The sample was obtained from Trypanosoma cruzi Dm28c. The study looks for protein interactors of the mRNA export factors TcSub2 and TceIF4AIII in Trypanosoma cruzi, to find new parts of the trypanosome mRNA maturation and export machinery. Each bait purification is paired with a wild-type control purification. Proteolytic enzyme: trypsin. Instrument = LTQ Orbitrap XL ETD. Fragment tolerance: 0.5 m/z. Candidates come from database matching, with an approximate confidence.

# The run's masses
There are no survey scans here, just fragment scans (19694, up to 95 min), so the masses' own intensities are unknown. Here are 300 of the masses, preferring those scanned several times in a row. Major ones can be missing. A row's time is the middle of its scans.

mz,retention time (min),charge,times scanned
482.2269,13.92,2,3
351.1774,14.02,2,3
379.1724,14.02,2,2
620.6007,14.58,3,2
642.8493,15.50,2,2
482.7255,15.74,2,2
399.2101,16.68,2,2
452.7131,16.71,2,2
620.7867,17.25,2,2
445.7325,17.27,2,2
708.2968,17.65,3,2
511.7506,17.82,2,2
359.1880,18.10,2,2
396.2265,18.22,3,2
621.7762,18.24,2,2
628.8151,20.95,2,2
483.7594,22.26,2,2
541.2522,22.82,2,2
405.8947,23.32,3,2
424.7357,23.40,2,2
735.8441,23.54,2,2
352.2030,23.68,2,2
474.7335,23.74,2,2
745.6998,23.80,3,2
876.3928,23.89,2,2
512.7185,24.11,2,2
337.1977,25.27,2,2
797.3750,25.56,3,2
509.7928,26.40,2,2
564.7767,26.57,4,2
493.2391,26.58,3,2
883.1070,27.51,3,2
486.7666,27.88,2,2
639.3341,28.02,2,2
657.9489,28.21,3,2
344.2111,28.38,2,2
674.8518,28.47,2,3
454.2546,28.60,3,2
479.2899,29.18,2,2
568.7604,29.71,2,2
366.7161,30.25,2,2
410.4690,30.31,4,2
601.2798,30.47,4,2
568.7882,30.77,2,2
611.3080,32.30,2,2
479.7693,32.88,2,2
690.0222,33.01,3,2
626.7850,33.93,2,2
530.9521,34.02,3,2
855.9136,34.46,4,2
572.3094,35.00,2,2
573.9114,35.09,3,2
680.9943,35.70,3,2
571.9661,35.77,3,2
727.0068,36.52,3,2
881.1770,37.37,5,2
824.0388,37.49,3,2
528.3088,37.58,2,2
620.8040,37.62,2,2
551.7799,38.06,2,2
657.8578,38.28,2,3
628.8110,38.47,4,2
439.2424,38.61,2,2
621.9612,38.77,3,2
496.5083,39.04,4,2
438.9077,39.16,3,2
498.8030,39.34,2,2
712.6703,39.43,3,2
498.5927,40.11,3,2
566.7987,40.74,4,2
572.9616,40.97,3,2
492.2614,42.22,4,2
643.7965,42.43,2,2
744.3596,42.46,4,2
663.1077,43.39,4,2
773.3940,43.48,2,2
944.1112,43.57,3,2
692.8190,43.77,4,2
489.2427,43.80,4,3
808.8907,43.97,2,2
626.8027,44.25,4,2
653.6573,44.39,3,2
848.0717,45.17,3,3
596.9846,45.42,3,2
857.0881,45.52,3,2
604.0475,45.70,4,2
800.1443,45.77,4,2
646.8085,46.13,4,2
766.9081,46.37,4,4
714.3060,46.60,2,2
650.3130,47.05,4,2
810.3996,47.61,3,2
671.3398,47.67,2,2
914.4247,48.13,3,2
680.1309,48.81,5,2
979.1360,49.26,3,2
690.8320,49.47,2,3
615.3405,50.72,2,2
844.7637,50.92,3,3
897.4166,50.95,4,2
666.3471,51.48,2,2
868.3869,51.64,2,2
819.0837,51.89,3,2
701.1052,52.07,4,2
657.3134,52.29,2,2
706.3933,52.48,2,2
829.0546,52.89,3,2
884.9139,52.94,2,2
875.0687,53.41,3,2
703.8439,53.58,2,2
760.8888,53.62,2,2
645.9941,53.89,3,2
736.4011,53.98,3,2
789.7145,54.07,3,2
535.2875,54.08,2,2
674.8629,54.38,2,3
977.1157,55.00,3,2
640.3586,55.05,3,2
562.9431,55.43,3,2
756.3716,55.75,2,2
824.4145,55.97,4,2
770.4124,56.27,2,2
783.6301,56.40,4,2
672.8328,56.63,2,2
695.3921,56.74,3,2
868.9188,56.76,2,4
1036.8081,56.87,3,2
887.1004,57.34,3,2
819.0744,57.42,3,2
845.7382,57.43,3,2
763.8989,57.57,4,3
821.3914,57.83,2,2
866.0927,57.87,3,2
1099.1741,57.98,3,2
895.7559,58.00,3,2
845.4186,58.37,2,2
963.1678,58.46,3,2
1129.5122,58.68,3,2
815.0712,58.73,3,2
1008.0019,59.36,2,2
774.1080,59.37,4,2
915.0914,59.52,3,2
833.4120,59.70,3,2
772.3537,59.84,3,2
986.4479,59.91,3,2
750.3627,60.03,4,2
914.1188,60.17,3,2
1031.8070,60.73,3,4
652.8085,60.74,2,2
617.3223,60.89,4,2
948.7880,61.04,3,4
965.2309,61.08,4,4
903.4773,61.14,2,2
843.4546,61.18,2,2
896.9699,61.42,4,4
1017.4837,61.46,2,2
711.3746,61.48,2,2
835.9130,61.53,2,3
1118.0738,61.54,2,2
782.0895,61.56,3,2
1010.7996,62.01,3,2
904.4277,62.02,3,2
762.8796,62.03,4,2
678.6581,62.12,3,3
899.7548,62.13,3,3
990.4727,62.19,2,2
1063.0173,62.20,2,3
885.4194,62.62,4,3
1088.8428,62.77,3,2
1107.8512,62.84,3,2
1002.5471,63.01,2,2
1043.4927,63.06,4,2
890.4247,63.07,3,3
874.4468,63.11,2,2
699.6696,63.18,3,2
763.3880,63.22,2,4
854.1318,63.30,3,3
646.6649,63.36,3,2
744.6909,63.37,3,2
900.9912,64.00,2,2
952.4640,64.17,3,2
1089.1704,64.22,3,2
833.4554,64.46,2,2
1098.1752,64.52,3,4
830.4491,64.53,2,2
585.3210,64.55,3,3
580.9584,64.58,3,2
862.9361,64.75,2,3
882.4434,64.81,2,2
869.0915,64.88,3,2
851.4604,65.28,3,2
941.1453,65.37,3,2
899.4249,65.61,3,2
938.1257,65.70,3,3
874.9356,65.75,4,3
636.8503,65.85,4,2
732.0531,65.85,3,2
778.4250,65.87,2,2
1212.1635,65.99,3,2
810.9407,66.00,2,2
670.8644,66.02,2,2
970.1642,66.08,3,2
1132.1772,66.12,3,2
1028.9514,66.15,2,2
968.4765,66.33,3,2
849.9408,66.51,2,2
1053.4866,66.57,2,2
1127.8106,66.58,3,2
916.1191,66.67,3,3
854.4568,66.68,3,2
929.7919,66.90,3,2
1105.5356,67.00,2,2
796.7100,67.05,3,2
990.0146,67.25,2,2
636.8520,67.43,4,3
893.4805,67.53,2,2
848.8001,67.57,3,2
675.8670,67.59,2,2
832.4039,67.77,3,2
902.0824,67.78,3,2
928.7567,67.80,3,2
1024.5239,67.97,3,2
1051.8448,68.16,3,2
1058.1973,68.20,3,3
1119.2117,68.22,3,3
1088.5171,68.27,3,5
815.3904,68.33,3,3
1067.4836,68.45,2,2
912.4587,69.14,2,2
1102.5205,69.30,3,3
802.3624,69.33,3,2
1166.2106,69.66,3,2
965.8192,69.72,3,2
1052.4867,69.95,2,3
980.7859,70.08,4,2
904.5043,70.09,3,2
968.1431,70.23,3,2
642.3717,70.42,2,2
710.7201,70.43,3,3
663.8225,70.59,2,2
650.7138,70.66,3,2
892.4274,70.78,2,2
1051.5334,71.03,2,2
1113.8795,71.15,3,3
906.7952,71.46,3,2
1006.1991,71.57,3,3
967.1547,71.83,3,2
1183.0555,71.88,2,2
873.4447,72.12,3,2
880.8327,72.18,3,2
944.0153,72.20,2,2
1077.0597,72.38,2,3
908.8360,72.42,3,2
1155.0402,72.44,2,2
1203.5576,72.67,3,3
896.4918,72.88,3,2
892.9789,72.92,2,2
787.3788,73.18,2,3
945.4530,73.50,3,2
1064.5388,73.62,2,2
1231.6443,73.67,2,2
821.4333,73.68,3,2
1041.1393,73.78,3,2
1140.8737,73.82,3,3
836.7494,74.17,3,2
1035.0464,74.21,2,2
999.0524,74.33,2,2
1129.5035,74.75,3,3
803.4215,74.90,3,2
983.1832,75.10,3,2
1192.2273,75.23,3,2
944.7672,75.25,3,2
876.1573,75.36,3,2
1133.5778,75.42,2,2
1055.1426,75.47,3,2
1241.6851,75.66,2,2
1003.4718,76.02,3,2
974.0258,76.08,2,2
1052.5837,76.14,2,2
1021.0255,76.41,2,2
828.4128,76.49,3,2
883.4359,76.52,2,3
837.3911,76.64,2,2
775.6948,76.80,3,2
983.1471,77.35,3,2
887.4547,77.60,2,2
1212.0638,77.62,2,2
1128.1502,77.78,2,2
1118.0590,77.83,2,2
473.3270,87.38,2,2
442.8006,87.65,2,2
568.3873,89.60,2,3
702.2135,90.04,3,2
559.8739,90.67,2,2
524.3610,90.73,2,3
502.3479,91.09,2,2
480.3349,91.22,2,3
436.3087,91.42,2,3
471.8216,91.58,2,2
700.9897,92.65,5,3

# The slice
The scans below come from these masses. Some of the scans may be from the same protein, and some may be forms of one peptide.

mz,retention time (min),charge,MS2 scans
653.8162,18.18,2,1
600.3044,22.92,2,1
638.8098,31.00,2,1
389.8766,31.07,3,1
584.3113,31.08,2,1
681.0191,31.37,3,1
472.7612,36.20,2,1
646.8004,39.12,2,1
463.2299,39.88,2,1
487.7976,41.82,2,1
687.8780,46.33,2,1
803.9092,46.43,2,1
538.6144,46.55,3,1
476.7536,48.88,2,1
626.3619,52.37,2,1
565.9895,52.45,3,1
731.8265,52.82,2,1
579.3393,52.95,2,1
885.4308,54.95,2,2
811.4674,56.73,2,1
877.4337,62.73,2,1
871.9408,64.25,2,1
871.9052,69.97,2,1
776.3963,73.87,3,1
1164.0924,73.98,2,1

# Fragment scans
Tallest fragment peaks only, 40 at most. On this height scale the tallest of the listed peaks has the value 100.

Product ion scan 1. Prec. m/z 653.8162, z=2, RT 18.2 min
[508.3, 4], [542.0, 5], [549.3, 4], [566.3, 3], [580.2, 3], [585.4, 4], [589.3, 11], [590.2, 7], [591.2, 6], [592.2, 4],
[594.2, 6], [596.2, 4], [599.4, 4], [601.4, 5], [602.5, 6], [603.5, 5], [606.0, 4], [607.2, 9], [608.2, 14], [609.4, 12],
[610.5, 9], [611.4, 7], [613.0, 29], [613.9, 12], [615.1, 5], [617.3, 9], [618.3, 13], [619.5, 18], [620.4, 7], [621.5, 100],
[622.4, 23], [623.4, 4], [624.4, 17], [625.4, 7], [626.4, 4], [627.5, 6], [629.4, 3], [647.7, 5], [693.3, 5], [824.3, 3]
Explained peaks: 542.0 is b4, 613.0 is b5, 824.3 is b7, 613.9 is b5 isotope
Candidate: RQEQAPNTM[+15.9949]SK picked at isotope +1 [0.65]

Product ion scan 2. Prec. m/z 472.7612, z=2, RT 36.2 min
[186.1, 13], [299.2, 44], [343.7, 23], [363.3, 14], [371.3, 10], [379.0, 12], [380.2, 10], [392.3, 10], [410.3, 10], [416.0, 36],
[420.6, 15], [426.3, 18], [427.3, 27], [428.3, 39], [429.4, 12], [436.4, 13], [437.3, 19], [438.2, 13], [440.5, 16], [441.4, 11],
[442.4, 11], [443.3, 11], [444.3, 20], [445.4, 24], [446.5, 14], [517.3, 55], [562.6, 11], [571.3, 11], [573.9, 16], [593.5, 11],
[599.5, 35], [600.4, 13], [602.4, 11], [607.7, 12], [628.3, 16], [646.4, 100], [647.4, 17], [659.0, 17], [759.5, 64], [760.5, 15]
Explained peaks: 517.3 is y5, 646.4 is y6, 759.5 is y7, 416.0 is y8 2+, 186.1 is b2, 299.2 is b3, 428.3 is b4, 410.3 is b4-H2O, 429.4 is b4 isotope, 647.4 is y6 isotope, 760.5 is y7 isotope
Candidate: NALETGLAR [0.99]

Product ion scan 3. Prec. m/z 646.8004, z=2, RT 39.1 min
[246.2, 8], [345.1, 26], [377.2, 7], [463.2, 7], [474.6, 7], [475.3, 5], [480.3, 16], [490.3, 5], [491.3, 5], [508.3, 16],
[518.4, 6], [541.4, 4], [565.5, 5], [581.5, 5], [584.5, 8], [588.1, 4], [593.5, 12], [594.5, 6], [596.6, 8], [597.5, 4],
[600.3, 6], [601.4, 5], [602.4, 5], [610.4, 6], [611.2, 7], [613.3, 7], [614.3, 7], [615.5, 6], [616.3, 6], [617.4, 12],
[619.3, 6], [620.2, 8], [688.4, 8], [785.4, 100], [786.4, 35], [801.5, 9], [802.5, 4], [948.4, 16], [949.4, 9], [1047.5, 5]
Explained peaks: 617.4 is y5, 688.4 is y6, 785.4 is y7, 948.4 is y8, 1047.5 is y9, 246.2 is b2, 345.1 is b3, 508.3 is b4, 600.3 is y5-NH3, 490.3 is b4-H2O, 491.3 is b4-NH3, 480.3 is a4, 786.4 is y7 isotope, 949.4 is y8 isotope
Candidate: MNVYPAPDETR [0.99]

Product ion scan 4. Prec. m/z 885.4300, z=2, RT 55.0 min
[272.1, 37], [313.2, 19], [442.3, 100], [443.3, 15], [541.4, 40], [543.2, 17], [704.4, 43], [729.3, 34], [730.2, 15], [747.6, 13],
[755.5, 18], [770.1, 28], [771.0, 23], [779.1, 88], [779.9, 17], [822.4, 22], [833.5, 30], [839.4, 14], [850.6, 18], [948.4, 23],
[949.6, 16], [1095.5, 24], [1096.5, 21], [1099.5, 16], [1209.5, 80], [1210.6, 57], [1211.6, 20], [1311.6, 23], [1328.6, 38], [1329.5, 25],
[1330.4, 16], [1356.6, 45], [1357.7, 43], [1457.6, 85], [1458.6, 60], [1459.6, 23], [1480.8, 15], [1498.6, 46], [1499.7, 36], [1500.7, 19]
Explained peaks: 272.1 is y2, 442.3 is y4, 541.4 is y5, 704.4 is y6, 833.5 is y7, 948.4 is y8, 1095.5 is y9, 1209.5 is y10, 1356.6 is y11, 1457.6 is y12, 729.3 is y12 2+, 779.1 is y13 2+, 313.2 is b3, 822.4 is b7, 1328.6 is b11, 1498.6 is b13, 770.1 is y13-H2O 2+, 543.2 is b5-H2O, 1311.6 is b11-NH3, 1480.8 is b13-H2O, 443.3 is y4 isotope, 949.6 is y8 isotope, 1096.5 is y9 isotope, 1210.6 is y10 isotope, 1329.5 is b11 isotope, 1357.7 is y11 isotope, 1458.6 is y12 isotope, 1499.7 is b13 isotope
Candidate: NVVTFNM[+15.9949]DEYVGLPR [0.99]

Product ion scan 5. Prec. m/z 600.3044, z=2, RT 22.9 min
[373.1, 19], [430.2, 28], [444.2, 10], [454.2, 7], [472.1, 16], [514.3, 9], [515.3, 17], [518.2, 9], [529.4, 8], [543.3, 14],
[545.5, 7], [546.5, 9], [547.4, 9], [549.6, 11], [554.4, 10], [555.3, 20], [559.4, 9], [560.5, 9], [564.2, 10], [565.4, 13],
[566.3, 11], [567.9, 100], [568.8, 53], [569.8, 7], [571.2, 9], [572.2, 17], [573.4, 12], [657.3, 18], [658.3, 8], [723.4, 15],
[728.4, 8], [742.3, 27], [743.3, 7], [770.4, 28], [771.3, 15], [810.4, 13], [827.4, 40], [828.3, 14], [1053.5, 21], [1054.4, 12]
Explained peaks: 373.1 is y3, 430.2 is y4, 543.3 is y5, 728.4 is y7, 472.1 is b4, 657.3 is b6, 770.4 is b7, 827.4 is b8, 1053.5 is b10, 454.2 is b4-H2O, 810.4 is b8-NH3, 444.2 is a4, 742.3 is a7, 658.3 is b6 isotope, 771.3 is b7 isotope, 828.3 is b8 isotope, 1054.4 is b10 isotope
Candidate: GREEGQLGPEK [0.99]

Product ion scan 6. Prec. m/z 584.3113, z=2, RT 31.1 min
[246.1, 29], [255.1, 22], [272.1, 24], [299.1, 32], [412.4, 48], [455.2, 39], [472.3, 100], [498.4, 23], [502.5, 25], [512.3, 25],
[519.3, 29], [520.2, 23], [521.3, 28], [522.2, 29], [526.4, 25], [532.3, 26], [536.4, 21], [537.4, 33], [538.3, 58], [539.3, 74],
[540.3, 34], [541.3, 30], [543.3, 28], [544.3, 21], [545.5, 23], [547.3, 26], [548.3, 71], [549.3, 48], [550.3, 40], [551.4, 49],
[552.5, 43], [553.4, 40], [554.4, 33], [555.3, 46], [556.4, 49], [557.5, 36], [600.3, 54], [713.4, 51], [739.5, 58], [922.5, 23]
Explained peaks: 246.1 is y2, 472.3 is y4, 600.3 is y5, 713.4 is y6, 455.2 is b3, 922.5 is b7, 299.1 is a2
Candidate: YYQLKPEAR [0.99]

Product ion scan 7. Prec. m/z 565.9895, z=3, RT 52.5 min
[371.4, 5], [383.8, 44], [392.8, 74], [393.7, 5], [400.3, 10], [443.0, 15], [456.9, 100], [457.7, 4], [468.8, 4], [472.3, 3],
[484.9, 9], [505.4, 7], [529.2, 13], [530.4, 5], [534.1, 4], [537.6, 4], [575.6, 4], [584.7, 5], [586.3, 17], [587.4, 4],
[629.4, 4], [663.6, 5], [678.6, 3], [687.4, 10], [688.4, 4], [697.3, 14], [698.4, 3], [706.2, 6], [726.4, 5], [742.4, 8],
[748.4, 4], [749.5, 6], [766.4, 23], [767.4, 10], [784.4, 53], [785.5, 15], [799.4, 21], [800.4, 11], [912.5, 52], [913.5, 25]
Explained peaks: 371.4 is y3, 472.3 is y4, 529.2 is y5, 586.3 is y6, 687.4 is y7, 784.4 is y8, 392.8 is y8 2+, 629.4 is b5, 742.4 is b6, 799.4 is b7, 400.3 is b7 2+, 912.5 is b8, 456.9 is b8 2+, 505.4 is b9 2+, 663.6 is b13 2+, 766.4 is y8-H2O, 383.8 is y8-H2O 2+, 468.8 is y10-H2O 2+, 530.4 is y5 isotope, 587.4 is y6 isotope, 688.4 is y7 isotope, 767.4 is y8-H2O isotope, 785.5 is y8 isotope, 800.4 is b7 isotope, 913.5 is b8 isotope
Candidate: ERPFVLGLPTGGTPVR [0.99]

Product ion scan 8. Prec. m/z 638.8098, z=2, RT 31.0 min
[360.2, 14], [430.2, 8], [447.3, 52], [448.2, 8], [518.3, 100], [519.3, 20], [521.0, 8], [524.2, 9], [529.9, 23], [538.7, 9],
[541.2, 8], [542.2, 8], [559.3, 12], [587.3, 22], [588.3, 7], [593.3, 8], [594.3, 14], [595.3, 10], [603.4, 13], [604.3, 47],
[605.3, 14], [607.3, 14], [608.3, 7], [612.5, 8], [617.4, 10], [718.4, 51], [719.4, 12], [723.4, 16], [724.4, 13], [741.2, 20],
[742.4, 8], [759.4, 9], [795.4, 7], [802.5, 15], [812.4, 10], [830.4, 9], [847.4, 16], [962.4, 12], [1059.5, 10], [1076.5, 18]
Explained peaks: 360.2 is y3, 447.3 is y4, 518.3 is y5, 617.4 is y6, 718.4 is y7, 847.4 is y8, 962.4 is y9, 1076.5 is y10, 538.7 is y10 2+, 559.3 is b5, 759.4 is b7, 830.4 is b8, 541.2 is b5-H2O, 542.2 is b5-NH3, 812.4 is b8-H2O, 448.2 is y4 isotope, 519.3 is y5 isotope, 719.4 is y7 isotope
Candidate: SLNDETVASNAR [0.99]

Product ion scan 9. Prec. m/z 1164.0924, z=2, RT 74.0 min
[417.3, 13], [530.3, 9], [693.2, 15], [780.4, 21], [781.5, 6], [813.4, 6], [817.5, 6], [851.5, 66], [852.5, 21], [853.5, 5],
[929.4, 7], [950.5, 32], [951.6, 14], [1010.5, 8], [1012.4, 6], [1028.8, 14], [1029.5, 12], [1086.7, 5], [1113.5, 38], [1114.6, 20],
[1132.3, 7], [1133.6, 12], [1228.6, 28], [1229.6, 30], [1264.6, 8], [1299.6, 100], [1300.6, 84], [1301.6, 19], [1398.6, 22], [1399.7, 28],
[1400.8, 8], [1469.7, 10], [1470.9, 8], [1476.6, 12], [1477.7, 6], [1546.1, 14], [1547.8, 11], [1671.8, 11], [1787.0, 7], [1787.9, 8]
Explained peaks: 417.3 is y3, 530.3 is y4, 693.2 is y5, 780.4 is y6, 851.5 is y7, 950.5 is y8, 1113.5 is y9, 1228.6 is y10, 1299.6 is y11, 1398.6 is y12, 1469.7 is y13, 1671.8 is y15, 1787.0 is y16, 929.4 is b9, 1476.6 is b14, 1547.8 is b15, 1010.5 is b10-H2O, 781.5 is y6 isotope, 852.5 is y7 isotope, 951.6 is y8 isotope, 1114.6 is y9 isotope, 1300.6 is y11 isotope, 1470.9 is y13 isotope, 1477.7 is b14 isotope, 1787.9 is y16 isotope
Candidate: IVISQDSDAVADYVASYIIER [0.99]

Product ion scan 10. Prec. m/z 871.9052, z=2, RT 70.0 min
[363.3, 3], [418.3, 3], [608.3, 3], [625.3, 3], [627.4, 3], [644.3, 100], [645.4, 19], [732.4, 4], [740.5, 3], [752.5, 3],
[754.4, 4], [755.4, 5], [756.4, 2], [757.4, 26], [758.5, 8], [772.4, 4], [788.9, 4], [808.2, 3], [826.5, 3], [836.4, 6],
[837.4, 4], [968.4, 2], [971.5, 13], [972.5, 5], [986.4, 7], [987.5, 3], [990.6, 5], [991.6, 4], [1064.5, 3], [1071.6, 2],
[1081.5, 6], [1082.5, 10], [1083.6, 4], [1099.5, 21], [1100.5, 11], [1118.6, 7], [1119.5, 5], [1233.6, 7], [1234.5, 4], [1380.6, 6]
Explained peaks: 418.3 is y3, 644.3 is y5, 757.4 is y6, 971.5 is y8, 1118.6 is y9, 1233.6 is y10, 1380.6 is y11, 363.3 is b3, 625.3 is b5, 772.4 is b6, 986.4 is b8, 1099.5 is b9, 608.3 is b5-NH3, 754.4 is b6-H2O, 968.4 is b8-H2O, 1081.5 is b9-H2O, 1082.5 is b9-NH3, 1071.6 is a9, 645.4 is y5 isotope, 758.5 is y6 isotope, 972.5 is y8 isotope, 987.5 is b8 isotope, 1083.6 is b9-NH3 isotope, 1100.5 is b9 isotope, 1119.5 is y9 isotope, 1234.5 is y10 isotope
Candidate: TNFFDFVDIPEENR [0.99]

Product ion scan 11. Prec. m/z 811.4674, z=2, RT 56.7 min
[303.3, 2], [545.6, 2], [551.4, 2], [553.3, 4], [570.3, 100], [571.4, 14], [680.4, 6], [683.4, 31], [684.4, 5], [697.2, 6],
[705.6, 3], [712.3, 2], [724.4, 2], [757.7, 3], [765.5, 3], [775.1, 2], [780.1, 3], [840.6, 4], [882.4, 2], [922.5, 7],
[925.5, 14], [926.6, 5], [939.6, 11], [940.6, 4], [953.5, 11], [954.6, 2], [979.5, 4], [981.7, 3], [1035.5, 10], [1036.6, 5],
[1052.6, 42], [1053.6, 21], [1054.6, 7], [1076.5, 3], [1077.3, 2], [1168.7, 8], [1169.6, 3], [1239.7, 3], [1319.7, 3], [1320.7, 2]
Explained peaks: 303.3 is y2, 570.3 is y5, 683.4 is y6, 925.5 is y8, 1168.7 is y10, 1239.7 is y11, 705.6 is y13 2+, 939.6 is b9, 1052.6 is b10, 1319.7 is b13, 553.3 is y5-NH3, 551.4 is b6-NH3, 680.4 is b7-NH3, 922.5 is b9-NH3, 1035.5 is b10-NH3, 571.4 is y5 isotope, 684.4 is y6 isotope, 926.6 is y8 isotope, 940.6 is b9 isotope, 1053.6 is b10 isotope, 1169.6 is y10 isotope, 1320.7 is b13 isotope
Candidate: LVVAANELEIPAVQR [0.99]

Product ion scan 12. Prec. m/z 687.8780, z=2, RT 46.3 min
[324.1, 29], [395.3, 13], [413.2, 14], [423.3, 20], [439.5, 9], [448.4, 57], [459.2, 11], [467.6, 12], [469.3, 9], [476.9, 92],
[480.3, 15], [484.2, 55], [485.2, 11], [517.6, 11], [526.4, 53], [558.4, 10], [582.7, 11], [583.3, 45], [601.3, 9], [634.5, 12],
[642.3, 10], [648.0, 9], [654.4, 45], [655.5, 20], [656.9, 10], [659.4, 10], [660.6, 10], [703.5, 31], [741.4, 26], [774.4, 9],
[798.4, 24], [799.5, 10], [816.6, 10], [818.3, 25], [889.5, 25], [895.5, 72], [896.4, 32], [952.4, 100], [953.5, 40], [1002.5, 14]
Explained peaks: 413.2 is y3, 484.2 is y4, 583.3 is y5, 654.4 is y6, 741.4 is y7, 798.4 is y8, 895.5 is y9, 448.4 is y9 2+, 952.4 is y10, 476.9 is y10 2+, 526.4 is y11 2+, 324.1 is b3, 423.3 is b4, 480.3 is b5, 634.5 is b7, 774.4 is b9-H2O, 485.2 is y4 isotope, 655.5 is y6 isotope, 799.5 is y8 isotope, 896.4 is y9 isotope, 953.5 is y10 isotope
Candidate: [-17.0265]-QVIVGPGSAVATHR [0.99]

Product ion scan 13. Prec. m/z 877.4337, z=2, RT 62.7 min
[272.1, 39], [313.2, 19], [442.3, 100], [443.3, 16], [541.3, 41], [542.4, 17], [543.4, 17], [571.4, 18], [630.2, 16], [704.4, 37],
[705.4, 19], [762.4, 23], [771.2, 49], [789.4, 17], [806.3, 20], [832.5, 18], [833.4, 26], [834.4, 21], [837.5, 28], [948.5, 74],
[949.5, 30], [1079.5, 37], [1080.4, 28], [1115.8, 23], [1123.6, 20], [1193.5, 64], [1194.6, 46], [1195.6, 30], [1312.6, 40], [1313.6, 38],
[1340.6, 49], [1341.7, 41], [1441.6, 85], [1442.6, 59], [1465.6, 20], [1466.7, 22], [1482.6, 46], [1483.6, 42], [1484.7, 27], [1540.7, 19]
Relative to scan 4, the neutral mass is about 15.99 Da lighter. The peaks in common include scan 4's b3, y2, y4, y5, y6, y7 and y8. Shifted by that mass: scan 4's b7 to 806.3, b11 to 1312.6, b13 to 1482.6, y9 to 1079.5, y10 to 1193.5.
Explained peaks: 272.1 is y2, 442.3 is y4, 541.3 is y5, 704.4 is y6, 833.4 is y7, 948.5 is y8, 1079.5 is y9, 1193.5 is y10, 1340.6 is y11, 1441.6 is y12, 1540.7 is y13, 771.2 is y13 2+, 313.2 is b3, 806.3 is b7, 1312.6 is b11, 1482.6 is b13, 543.4 is b5-H2O, 789.4 is b7-NH3, 1465.6 is b13-NH3, 443.3 is y4 isotope, 542.4 is y5 isotope, 705.4 is y6 isotope, 949.5 is y8 isotope, 1080.4 is y9 isotope, 1194.6 is y10 isotope, 1313.6 is b11 isotope, 1341.7 is y11 isotope, 1442.6 is y12 isotope, 1466.7 is b13-NH3 isotope, 1483.6 is b13 isotope
Candidate: NVVTFNMDEYVGLPR [0.99]

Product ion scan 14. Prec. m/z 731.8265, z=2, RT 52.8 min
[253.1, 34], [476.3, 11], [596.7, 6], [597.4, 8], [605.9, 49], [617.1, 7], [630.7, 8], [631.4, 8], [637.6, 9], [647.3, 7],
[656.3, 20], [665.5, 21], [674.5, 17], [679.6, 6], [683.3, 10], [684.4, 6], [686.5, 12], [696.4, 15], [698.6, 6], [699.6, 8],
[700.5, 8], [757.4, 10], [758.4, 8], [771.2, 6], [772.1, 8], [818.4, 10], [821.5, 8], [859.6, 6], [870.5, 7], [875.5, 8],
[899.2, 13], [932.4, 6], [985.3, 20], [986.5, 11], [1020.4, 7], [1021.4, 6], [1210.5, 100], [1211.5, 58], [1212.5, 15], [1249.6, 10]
Explained peaks: 985.3 is y7, 1210.5 is y9, 605.9 is y9 2+, 674.5 is y10 2+, 253.1 is b2, 875.5 is b7, 596.7 is y9-H2O 2+, 665.5 is y10-H2O 2+, 1020.4 is b8-H2O, 1211.5 is y9 isotope
Candidate: DHPQSYFYFMK [0.90]

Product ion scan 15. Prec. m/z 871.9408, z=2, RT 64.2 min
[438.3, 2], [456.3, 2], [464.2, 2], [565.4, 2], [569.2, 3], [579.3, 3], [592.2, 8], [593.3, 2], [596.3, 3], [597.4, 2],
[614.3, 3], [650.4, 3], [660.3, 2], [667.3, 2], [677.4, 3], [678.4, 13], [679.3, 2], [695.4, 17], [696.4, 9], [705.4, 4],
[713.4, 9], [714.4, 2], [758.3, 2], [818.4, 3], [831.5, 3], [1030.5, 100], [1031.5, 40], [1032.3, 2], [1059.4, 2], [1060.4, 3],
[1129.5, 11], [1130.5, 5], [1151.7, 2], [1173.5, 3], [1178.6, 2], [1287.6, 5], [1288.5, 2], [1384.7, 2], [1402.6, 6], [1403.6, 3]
Explained peaks: 464.2 is y3, 592.2 is y4, 705.4 is y5, 818.4 is y6, 1030.5 is y8, 1129.5 is y9, 1287.6 is y11, 1402.6 is y12, 758.3 is y13 2+, 456.3 is b4, 614.3 is b6, 713.4 is b7, 1151.7 is b11, 1384.7 is y12-H2O, 438.3 is b4-H2O, 596.3 is b6-H2O, 695.4 is b7-H2O, 593.3 is y4 isotope, 714.4 is b7 isotope, 1031.5 is y8 isotope, 1130.5 is y9 isotope, 1288.5 is y11 isotope, 1403.6 is y12 isotope
Candidate: NLLDGTVPDLIQEC[+57.0215]R [0.99]

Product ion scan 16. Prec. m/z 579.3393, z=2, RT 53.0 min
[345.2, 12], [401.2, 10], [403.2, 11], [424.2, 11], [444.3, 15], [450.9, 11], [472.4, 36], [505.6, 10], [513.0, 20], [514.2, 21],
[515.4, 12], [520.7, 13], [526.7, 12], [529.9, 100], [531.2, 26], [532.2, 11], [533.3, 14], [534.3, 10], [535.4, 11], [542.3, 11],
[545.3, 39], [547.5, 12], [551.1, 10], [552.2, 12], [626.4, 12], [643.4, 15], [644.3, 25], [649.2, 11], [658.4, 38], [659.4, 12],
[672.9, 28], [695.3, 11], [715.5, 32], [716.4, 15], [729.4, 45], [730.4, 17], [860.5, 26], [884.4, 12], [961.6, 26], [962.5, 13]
Explained peaks: 345.2 is y3, 444.3 is y4, 545.3 is y5, 658.4 is y6, 729.4 is y7, 860.5 is y8, 961.6 is y9, 529.9 is y10 2+, 472.4 is y9-H2O 2+, 401.2 is a4, 659.4 is y6 isotope, 730.4 is y7 isotope, 962.5 is y9 isotope
Candidate: VPTMALTVGIR [0.99]

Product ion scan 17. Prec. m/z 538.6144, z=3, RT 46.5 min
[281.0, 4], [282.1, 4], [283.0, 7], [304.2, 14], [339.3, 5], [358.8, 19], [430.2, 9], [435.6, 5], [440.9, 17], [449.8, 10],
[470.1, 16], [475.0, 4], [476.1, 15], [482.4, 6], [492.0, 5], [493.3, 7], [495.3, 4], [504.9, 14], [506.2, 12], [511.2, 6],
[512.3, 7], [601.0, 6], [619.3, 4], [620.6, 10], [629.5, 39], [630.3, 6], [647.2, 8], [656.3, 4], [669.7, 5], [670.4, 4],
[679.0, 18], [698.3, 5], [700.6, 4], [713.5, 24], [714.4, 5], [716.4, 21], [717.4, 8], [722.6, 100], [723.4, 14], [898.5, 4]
Explained peaks: 304.2 is y2, 619.3 is y5, 716.4 is y6, 358.8 is y6 2+, 601.0 is y10 2+, 629.5 is y11 2+, 679.0 is y12 2+, 722.6 is y13 2+, 898.5 is b9, 449.8 is b9 2+, 698.3 is y6-H2O, 620.6 is y11-H2O 2+, 713.5 is y13-H2O 2+, 339.3 is b4-H2O, 495.3 is b6-H2O, 440.9 is b9-H2O 2+, 717.4 is y6 isotope
Candidate: GLSVGVHFTPTVDER [0.99]

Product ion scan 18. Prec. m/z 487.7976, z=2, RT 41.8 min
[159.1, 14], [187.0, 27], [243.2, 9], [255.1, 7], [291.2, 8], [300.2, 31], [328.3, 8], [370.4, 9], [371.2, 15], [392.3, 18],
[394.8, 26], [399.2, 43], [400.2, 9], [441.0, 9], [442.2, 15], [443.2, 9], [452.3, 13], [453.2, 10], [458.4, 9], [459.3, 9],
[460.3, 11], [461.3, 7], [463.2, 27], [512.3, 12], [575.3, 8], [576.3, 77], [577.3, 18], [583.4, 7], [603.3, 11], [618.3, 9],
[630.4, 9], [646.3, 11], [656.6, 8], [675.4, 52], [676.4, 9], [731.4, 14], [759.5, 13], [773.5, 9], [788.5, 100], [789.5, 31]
Explained peaks: 291.2 is y3, 392.3 is y4, 463.2 is y5, 576.3 is y6, 675.4 is y7, 788.5 is y8, 394.8 is y8 2+, 187.0 is b2, 300.2 is b3, 399.2 is b4, 512.3 is b5, 583.4 is b6, 159.1 is a2, 371.2 is a4, 656.6 is a7, 400.2 is b4 isotope, 577.3 is y6 isotope, 676.4 is y7 isotope, 789.5 is y8 isotope
Candidate: SVLVIATGSK [0.99]

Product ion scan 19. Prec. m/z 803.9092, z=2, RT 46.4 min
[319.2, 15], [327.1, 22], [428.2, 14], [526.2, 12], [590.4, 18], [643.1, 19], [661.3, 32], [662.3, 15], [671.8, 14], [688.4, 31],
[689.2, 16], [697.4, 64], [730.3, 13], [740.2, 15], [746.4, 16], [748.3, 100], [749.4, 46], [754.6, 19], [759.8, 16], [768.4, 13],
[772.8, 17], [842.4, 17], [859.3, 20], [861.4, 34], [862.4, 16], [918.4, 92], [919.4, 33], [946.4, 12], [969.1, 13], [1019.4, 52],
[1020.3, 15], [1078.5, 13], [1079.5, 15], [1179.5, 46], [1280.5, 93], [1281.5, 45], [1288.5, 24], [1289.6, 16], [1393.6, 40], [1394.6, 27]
Explained peaks: 319.2 is y3, 661.3 is y6, 748.3 is y7, 861.4 is y8, 918.4 is y9, 1019.4 is y10, 1179.5 is y11, 590.4 is y11 2+, 1280.5 is y12, 1393.6 is y13, 697.4 is y13 2+, 327.1 is b3, 428.2 is b4, 689.2 is b6, 746.4 is b7, 859.3 is b8, 946.4 is b9, 1288.5 is b12, 730.3 is y7-H2O, 688.4 is y13-H2O 2+, 842.4 is b8-NH3, 662.3 is y6 isotope, 749.4 is y7 isotope, 862.4 is y8 isotope, 919.4 is y9 isotope, 1020.3 is y10 isotope, 1281.5 is y12 isotope, 1289.6 is b12 isotope, 1394.6 is y13 isotope
Candidate: NVITC[+57.0215]TGLSNDITAK [0.99]

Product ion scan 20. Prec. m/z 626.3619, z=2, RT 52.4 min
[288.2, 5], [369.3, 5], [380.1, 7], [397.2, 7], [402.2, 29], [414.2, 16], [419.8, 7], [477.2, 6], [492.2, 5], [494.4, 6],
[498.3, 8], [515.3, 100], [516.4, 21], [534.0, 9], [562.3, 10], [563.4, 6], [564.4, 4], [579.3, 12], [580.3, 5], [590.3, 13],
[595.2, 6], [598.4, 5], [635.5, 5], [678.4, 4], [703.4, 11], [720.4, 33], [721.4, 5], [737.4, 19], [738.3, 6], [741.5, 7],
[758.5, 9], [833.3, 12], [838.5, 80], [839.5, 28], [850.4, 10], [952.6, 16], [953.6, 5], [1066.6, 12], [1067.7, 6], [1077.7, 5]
Explained peaks: 288.2 is y2, 402.2 is y3, 515.3 is y4, 741.5 is y6, 838.5 is y7, 419.8 is y7 2+, 952.6 is y8, 1066.6 is y9, 534.0 is y9 2+, 414.2 is b4, 737.4 is b7, 850.4 is b8, 1077.7 is b10, 498.3 is y4-NH3, 397.2 is b4-NH3, 720.4 is b7-NH3, 516.4 is y4 isotope, 721.4 is b7-NH3 isotope, 738.3 is b7 isotope, 839.5 is y7 isotope, 953.6 is y8 isotope, 1067.7 is y9 isotope
Candidate: GQNNPLILNLR [0.99]

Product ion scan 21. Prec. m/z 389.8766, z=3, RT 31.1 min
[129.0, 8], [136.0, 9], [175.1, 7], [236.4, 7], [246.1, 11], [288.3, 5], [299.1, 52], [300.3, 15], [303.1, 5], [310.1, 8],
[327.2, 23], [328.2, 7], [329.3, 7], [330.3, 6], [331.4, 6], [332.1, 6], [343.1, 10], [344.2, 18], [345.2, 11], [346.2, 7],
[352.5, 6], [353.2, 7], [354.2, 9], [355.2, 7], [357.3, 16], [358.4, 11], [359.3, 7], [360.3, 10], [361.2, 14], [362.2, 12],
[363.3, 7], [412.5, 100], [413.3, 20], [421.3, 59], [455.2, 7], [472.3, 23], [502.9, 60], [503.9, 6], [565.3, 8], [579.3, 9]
Same neutral mass as scan 6, at another charge and at about the same time. Shared peaks include scan 6's b3, y2 and y4.
Explained peaks: 175.1 is y1, 246.1 is y2, 472.3 is y4, 357.3 is y6 2+, 421.3 is y7 2+, 502.9 is y8 2+, 327.2 is b2, 455.2 is b3, 412.5 is y7-H2O 2+, 299.1 is a2, 136.0 is immonium Y
Candidate: YYQLKPEAR [0.99]

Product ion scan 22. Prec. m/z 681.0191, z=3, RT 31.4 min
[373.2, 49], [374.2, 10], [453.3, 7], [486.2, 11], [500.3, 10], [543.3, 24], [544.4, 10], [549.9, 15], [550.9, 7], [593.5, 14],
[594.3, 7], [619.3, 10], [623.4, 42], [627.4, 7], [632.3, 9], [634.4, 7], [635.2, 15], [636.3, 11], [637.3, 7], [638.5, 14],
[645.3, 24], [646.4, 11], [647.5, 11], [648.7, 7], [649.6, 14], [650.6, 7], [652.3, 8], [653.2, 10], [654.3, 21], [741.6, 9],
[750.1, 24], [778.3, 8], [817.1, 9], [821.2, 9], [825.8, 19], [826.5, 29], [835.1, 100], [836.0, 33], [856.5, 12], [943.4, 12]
Explained peaks: 373.2 is y3, 486.2 is y4, 543.3 is y5, 856.5 is y8, 943.4 is y9, 623.4 is y19 3+, 652.3 is y20 3+, 500.3 is b11 2+, 549.9 is b12 2+, 593.5 is b13 2+, 750.1 is b16 2+, 778.3 is b17 2+, 835.1 is b18 2+, 654.3 is y6-NH3, 374.2 is y3 isotope, 544.4 is y5 isotope
Candidate: SSPARPASSSAVSGQQGLPTR [0.90]

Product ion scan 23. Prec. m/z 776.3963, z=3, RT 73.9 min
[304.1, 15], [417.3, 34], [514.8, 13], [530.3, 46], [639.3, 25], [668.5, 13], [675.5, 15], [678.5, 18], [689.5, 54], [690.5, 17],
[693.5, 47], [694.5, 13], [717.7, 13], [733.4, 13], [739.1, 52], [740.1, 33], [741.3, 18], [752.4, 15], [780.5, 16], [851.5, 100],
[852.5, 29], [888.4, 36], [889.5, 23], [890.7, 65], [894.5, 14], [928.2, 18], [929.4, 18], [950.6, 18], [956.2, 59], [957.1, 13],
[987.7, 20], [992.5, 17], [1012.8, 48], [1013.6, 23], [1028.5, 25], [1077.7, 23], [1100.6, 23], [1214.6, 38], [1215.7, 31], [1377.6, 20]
Same neutral mass as scan 9, at another charge and at about the same time. The peaks in common include that scan's y3, y4, y5, y6, y7 and y8.
Explained peaks: 304.1 is y2, 417.3 is y3, 530.3 is y4, 693.5 is y5, 780.5 is y6, 851.5 is y7, 950.6 is y8, 1028.5 is b10, 514.8 is b10 2+, 1214.6 is b12, 1377.6 is b13, 689.5 is b13 2+, 739.1 is b14 2+, 956.2 is b18 2+, 1012.8 is b19 2+, 992.5 is y18-H2O 2+, 639.3 is b6-NH3, 890.7 is b17-H2O 2+, 694.5 is y5 isotope, 852.5 is y7 isotope, 1215.7 is b12 isotope
Candidate: IVISQDSDAVADYVASYIIER [0.99]

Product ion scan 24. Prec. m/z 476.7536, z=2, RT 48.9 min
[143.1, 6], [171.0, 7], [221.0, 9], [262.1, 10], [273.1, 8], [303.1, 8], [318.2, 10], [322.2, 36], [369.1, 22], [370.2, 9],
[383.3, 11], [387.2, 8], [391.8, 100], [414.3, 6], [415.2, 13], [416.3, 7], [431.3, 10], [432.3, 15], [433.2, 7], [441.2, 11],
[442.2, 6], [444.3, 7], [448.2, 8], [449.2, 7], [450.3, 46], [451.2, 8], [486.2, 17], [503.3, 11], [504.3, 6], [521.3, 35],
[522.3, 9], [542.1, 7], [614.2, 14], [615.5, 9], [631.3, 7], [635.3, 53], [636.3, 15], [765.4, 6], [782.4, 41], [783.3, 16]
Explained peaks: 322.2 is y2, 450.3 is y3, 521.3 is y4, 635.3 is y5, 782.4 is y6, 391.8 is y6 2+, 448.2 is y7 2+, 171.0 is b2, 318.2 is b3, 503.3 is b5, 631.3 is b6, 765.4 is y6-NH3, 414.3 is b4-H2O, 415.2 is b4-NH3, 486.2 is b5-NH3, 143.1 is a2, 432.3 is b4 or y3-H2O, 451.2 is y3 isotope, 522.3 is y4 isotope, 636.3 is y5 isotope, 783.3 is y6 isotope
Candidate: GLFNAQFR [0.99]

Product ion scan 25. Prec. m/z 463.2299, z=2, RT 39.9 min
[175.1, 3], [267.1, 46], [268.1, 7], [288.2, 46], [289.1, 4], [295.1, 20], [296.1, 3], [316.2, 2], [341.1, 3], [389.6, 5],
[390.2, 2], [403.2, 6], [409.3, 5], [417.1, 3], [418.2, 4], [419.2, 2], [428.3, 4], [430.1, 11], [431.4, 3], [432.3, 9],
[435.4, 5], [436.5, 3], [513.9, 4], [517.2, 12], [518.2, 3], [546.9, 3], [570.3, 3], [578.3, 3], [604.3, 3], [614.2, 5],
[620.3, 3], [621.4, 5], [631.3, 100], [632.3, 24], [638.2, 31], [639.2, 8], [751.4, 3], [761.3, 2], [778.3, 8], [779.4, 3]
Explained peaks: 175.1 is y1, 288.2 is y2, 403.2 is y3, 517.2 is y4, 631.3 is y5, 316.2 is y5 2+, 778.3 is y6, 295.1 is b2, 638.2 is b5, 751.4 is b6, 614.2 is y5-NH3, 761.3 is y6-NH3, 620.3 is b5-H2O, 267.1 is a2, 518.2 is y4 isotope, 632.3 is y5 isotope, 639.2 is b5 isotope, 779.4 is y6 isotope
Candidate: FFNNDIR [0.99]

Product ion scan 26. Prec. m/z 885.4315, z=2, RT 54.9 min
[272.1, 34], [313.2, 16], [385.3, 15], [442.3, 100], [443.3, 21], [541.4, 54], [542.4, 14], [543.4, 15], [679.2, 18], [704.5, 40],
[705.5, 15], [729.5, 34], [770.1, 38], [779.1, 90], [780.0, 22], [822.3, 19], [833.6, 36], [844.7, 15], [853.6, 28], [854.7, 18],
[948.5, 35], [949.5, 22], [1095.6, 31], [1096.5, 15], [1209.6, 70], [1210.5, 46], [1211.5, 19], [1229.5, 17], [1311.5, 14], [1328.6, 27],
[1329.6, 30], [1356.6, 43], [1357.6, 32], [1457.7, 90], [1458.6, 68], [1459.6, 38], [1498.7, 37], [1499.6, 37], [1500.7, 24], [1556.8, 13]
The same precursor as scan 4 and at about the same time. Shared peaks include that scan's y7, y8, y9, y10, y11, y12, y12 2+ and y13 2+.
Explained peaks: 272.1 is y2, 385.3 is y3, 442.3 is y4, 541.4 is y5, 704.5 is y6, 833.6 is y7, 948.5 is y8, 1095.6 is y9, 1209.6 is y10, 1356.6 is y11, 679.2 is y11 2+, 1457.7 is y12, 729.5 is y12 2+, 1556.8 is y13, 779.1 is y13 2+, 313.2 is b3, 822.3 is b7, 1229.5 is b10, 1328.6 is b11, 1498.7 is b13, 543.4 is b5-H2O, 1311.5 is b11-NH3, 443.3 is y4 isotope, 542.4 is y5 isotope, 705.5 is y6 isotope, 949.5 is y8 isotope, 1096.5 is y9 isotope, 1210.5 is y10 isotope, 1357.6 is y11 isotope, 1458.6 is y12 isotope, 1499.6 is b13 isotope
Candidate: NVVTFNM[+15.9949]DEYVGLPR [0.99]

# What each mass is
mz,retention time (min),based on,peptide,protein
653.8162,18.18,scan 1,RQEQAPNTM[+15.9949]SK picked at isotope +1 (uncertain),"Glucosamine-6-phosphate isomerase (V5BVI6), if the peptide is right"
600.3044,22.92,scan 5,GREEGQLGPEK,"L-2-hydroxyglutarate dehydrogenase, mitochondrial (V5DK53)"
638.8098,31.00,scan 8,SLNDETVASNAR,Glucosamine-6-phosphate isomerase (V5BVI6)
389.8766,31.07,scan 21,YYQLKPEAR,"L-2-hydroxyglutarate dehydrogenase, mitochondrial (V5DK53)"
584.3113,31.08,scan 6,YYQLKPEAR,"L-2-hydroxyglutarate dehydrogenase, mitochondrial (V5DK53)"
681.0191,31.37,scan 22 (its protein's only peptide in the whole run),SSPARPASSSAVSGQQGLPTR,Uncharacterized protein (A0A2V2WUJ0) (rests on one peptide)
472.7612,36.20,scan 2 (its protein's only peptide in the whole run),NALETGLAR,Uncharacterized protein (A0A7J6YGW2) (rests on one peptide)
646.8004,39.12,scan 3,MNVYPAPDETR,"L-2-hydroxyglutarate dehydrogenase, mitochondrial (V5DK53)"
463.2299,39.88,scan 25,FFNNDIR,Glucosamine-6-phosphate isomerase (V5BVI6)
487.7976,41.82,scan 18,SVLVIATGSK,Glucosamine-6-phosphate isomerase (V5BVI6)
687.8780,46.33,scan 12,[-17.0265]-QVIVGPGSAVATHR,"L-2-hydroxyglutarate dehydrogenase, mitochondrial (V5DK53)"
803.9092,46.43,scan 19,NVITC[+57.0215]TGLSNDITAK,"L-2-hydroxyglutarate dehydrogenase, mitochondrial (V5DK53)"
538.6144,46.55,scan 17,GLSVGVHFTPTVDER,"L-2-hydroxyglutarate dehydrogenase, mitochondrial (V5DK53)"
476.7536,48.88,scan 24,GLFNAQFR,"L-2-hydroxyglutarate dehydrogenase, mitochondrial (V5DK53)"
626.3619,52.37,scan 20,GQNNPLILNLR,"L-2-hydroxyglutarate dehydrogenase, mitochondrial (V5DK53)"
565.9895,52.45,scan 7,ERPFVLGLPTGGTPVR,Glucosamine-6-phosphate isomerase (V5BVI6)
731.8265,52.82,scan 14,DHPQSYFYFMK,Glucosamine-6-phosphate isomerase (V5BVI6)
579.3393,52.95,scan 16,VPTMALTVGIR,Glucosamine-6-phosphate isomerase (V5BVI6)
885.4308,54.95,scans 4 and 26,NVVTFNM[+15.9949]DEYVGLPR,Glucosamine-6-phosphate isomerase (V5BVI6)
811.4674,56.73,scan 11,LVVAANELEIPAVQR,"L-2-hydroxyglutarate dehydrogenase, mitochondrial (V5DK53)"
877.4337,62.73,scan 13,NVVTFNMDEYVGLPR,Glucosamine-6-phosphate isomerase (V5BVI6)
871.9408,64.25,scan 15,NLLDGTVPDLIQEC[+57.0215]R,Glucosamine-6-phosphate isomerase (V5BVI6)
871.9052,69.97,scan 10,TNFFDFVDIPEENR,Glucosamine-6-phosphate isomerase (V5BVI6)
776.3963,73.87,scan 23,IVISQDSDAVADYVASYIIER,Glucosamine-6-phosphate isomerase (V5BVI6)
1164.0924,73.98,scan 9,IVISQDSDAVADYVASYIIER,Glucosamine-6-phosphate isomerase (V5BVI6)

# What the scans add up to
- Scans 3, 5, 6, 11, 12, 17, 19, 20, 21 and 24: 9 peptides of L-2-hydroxyglutarate dehydrogenase, mitochondrial (TCDM_03536, V5DK53). These scans cover residues 145-159, 221-228, 255-265, 271-285, 308-316, 321-346, 350-363 and 483-493 of its 520 residues.
- Scans 4, 7, 8, 9, 10, 13, 14, 15, 16, 18, 23, 25 and 26: 10 peptides of Glucosamine-6-phosphate isomerase (TCDM_02681, V5BVI6). These scans cover residues 3-23, 32-47, 65-119, 161-179, 181-191 and 198-207 of its 279 residues. Scan 1 may belong here too.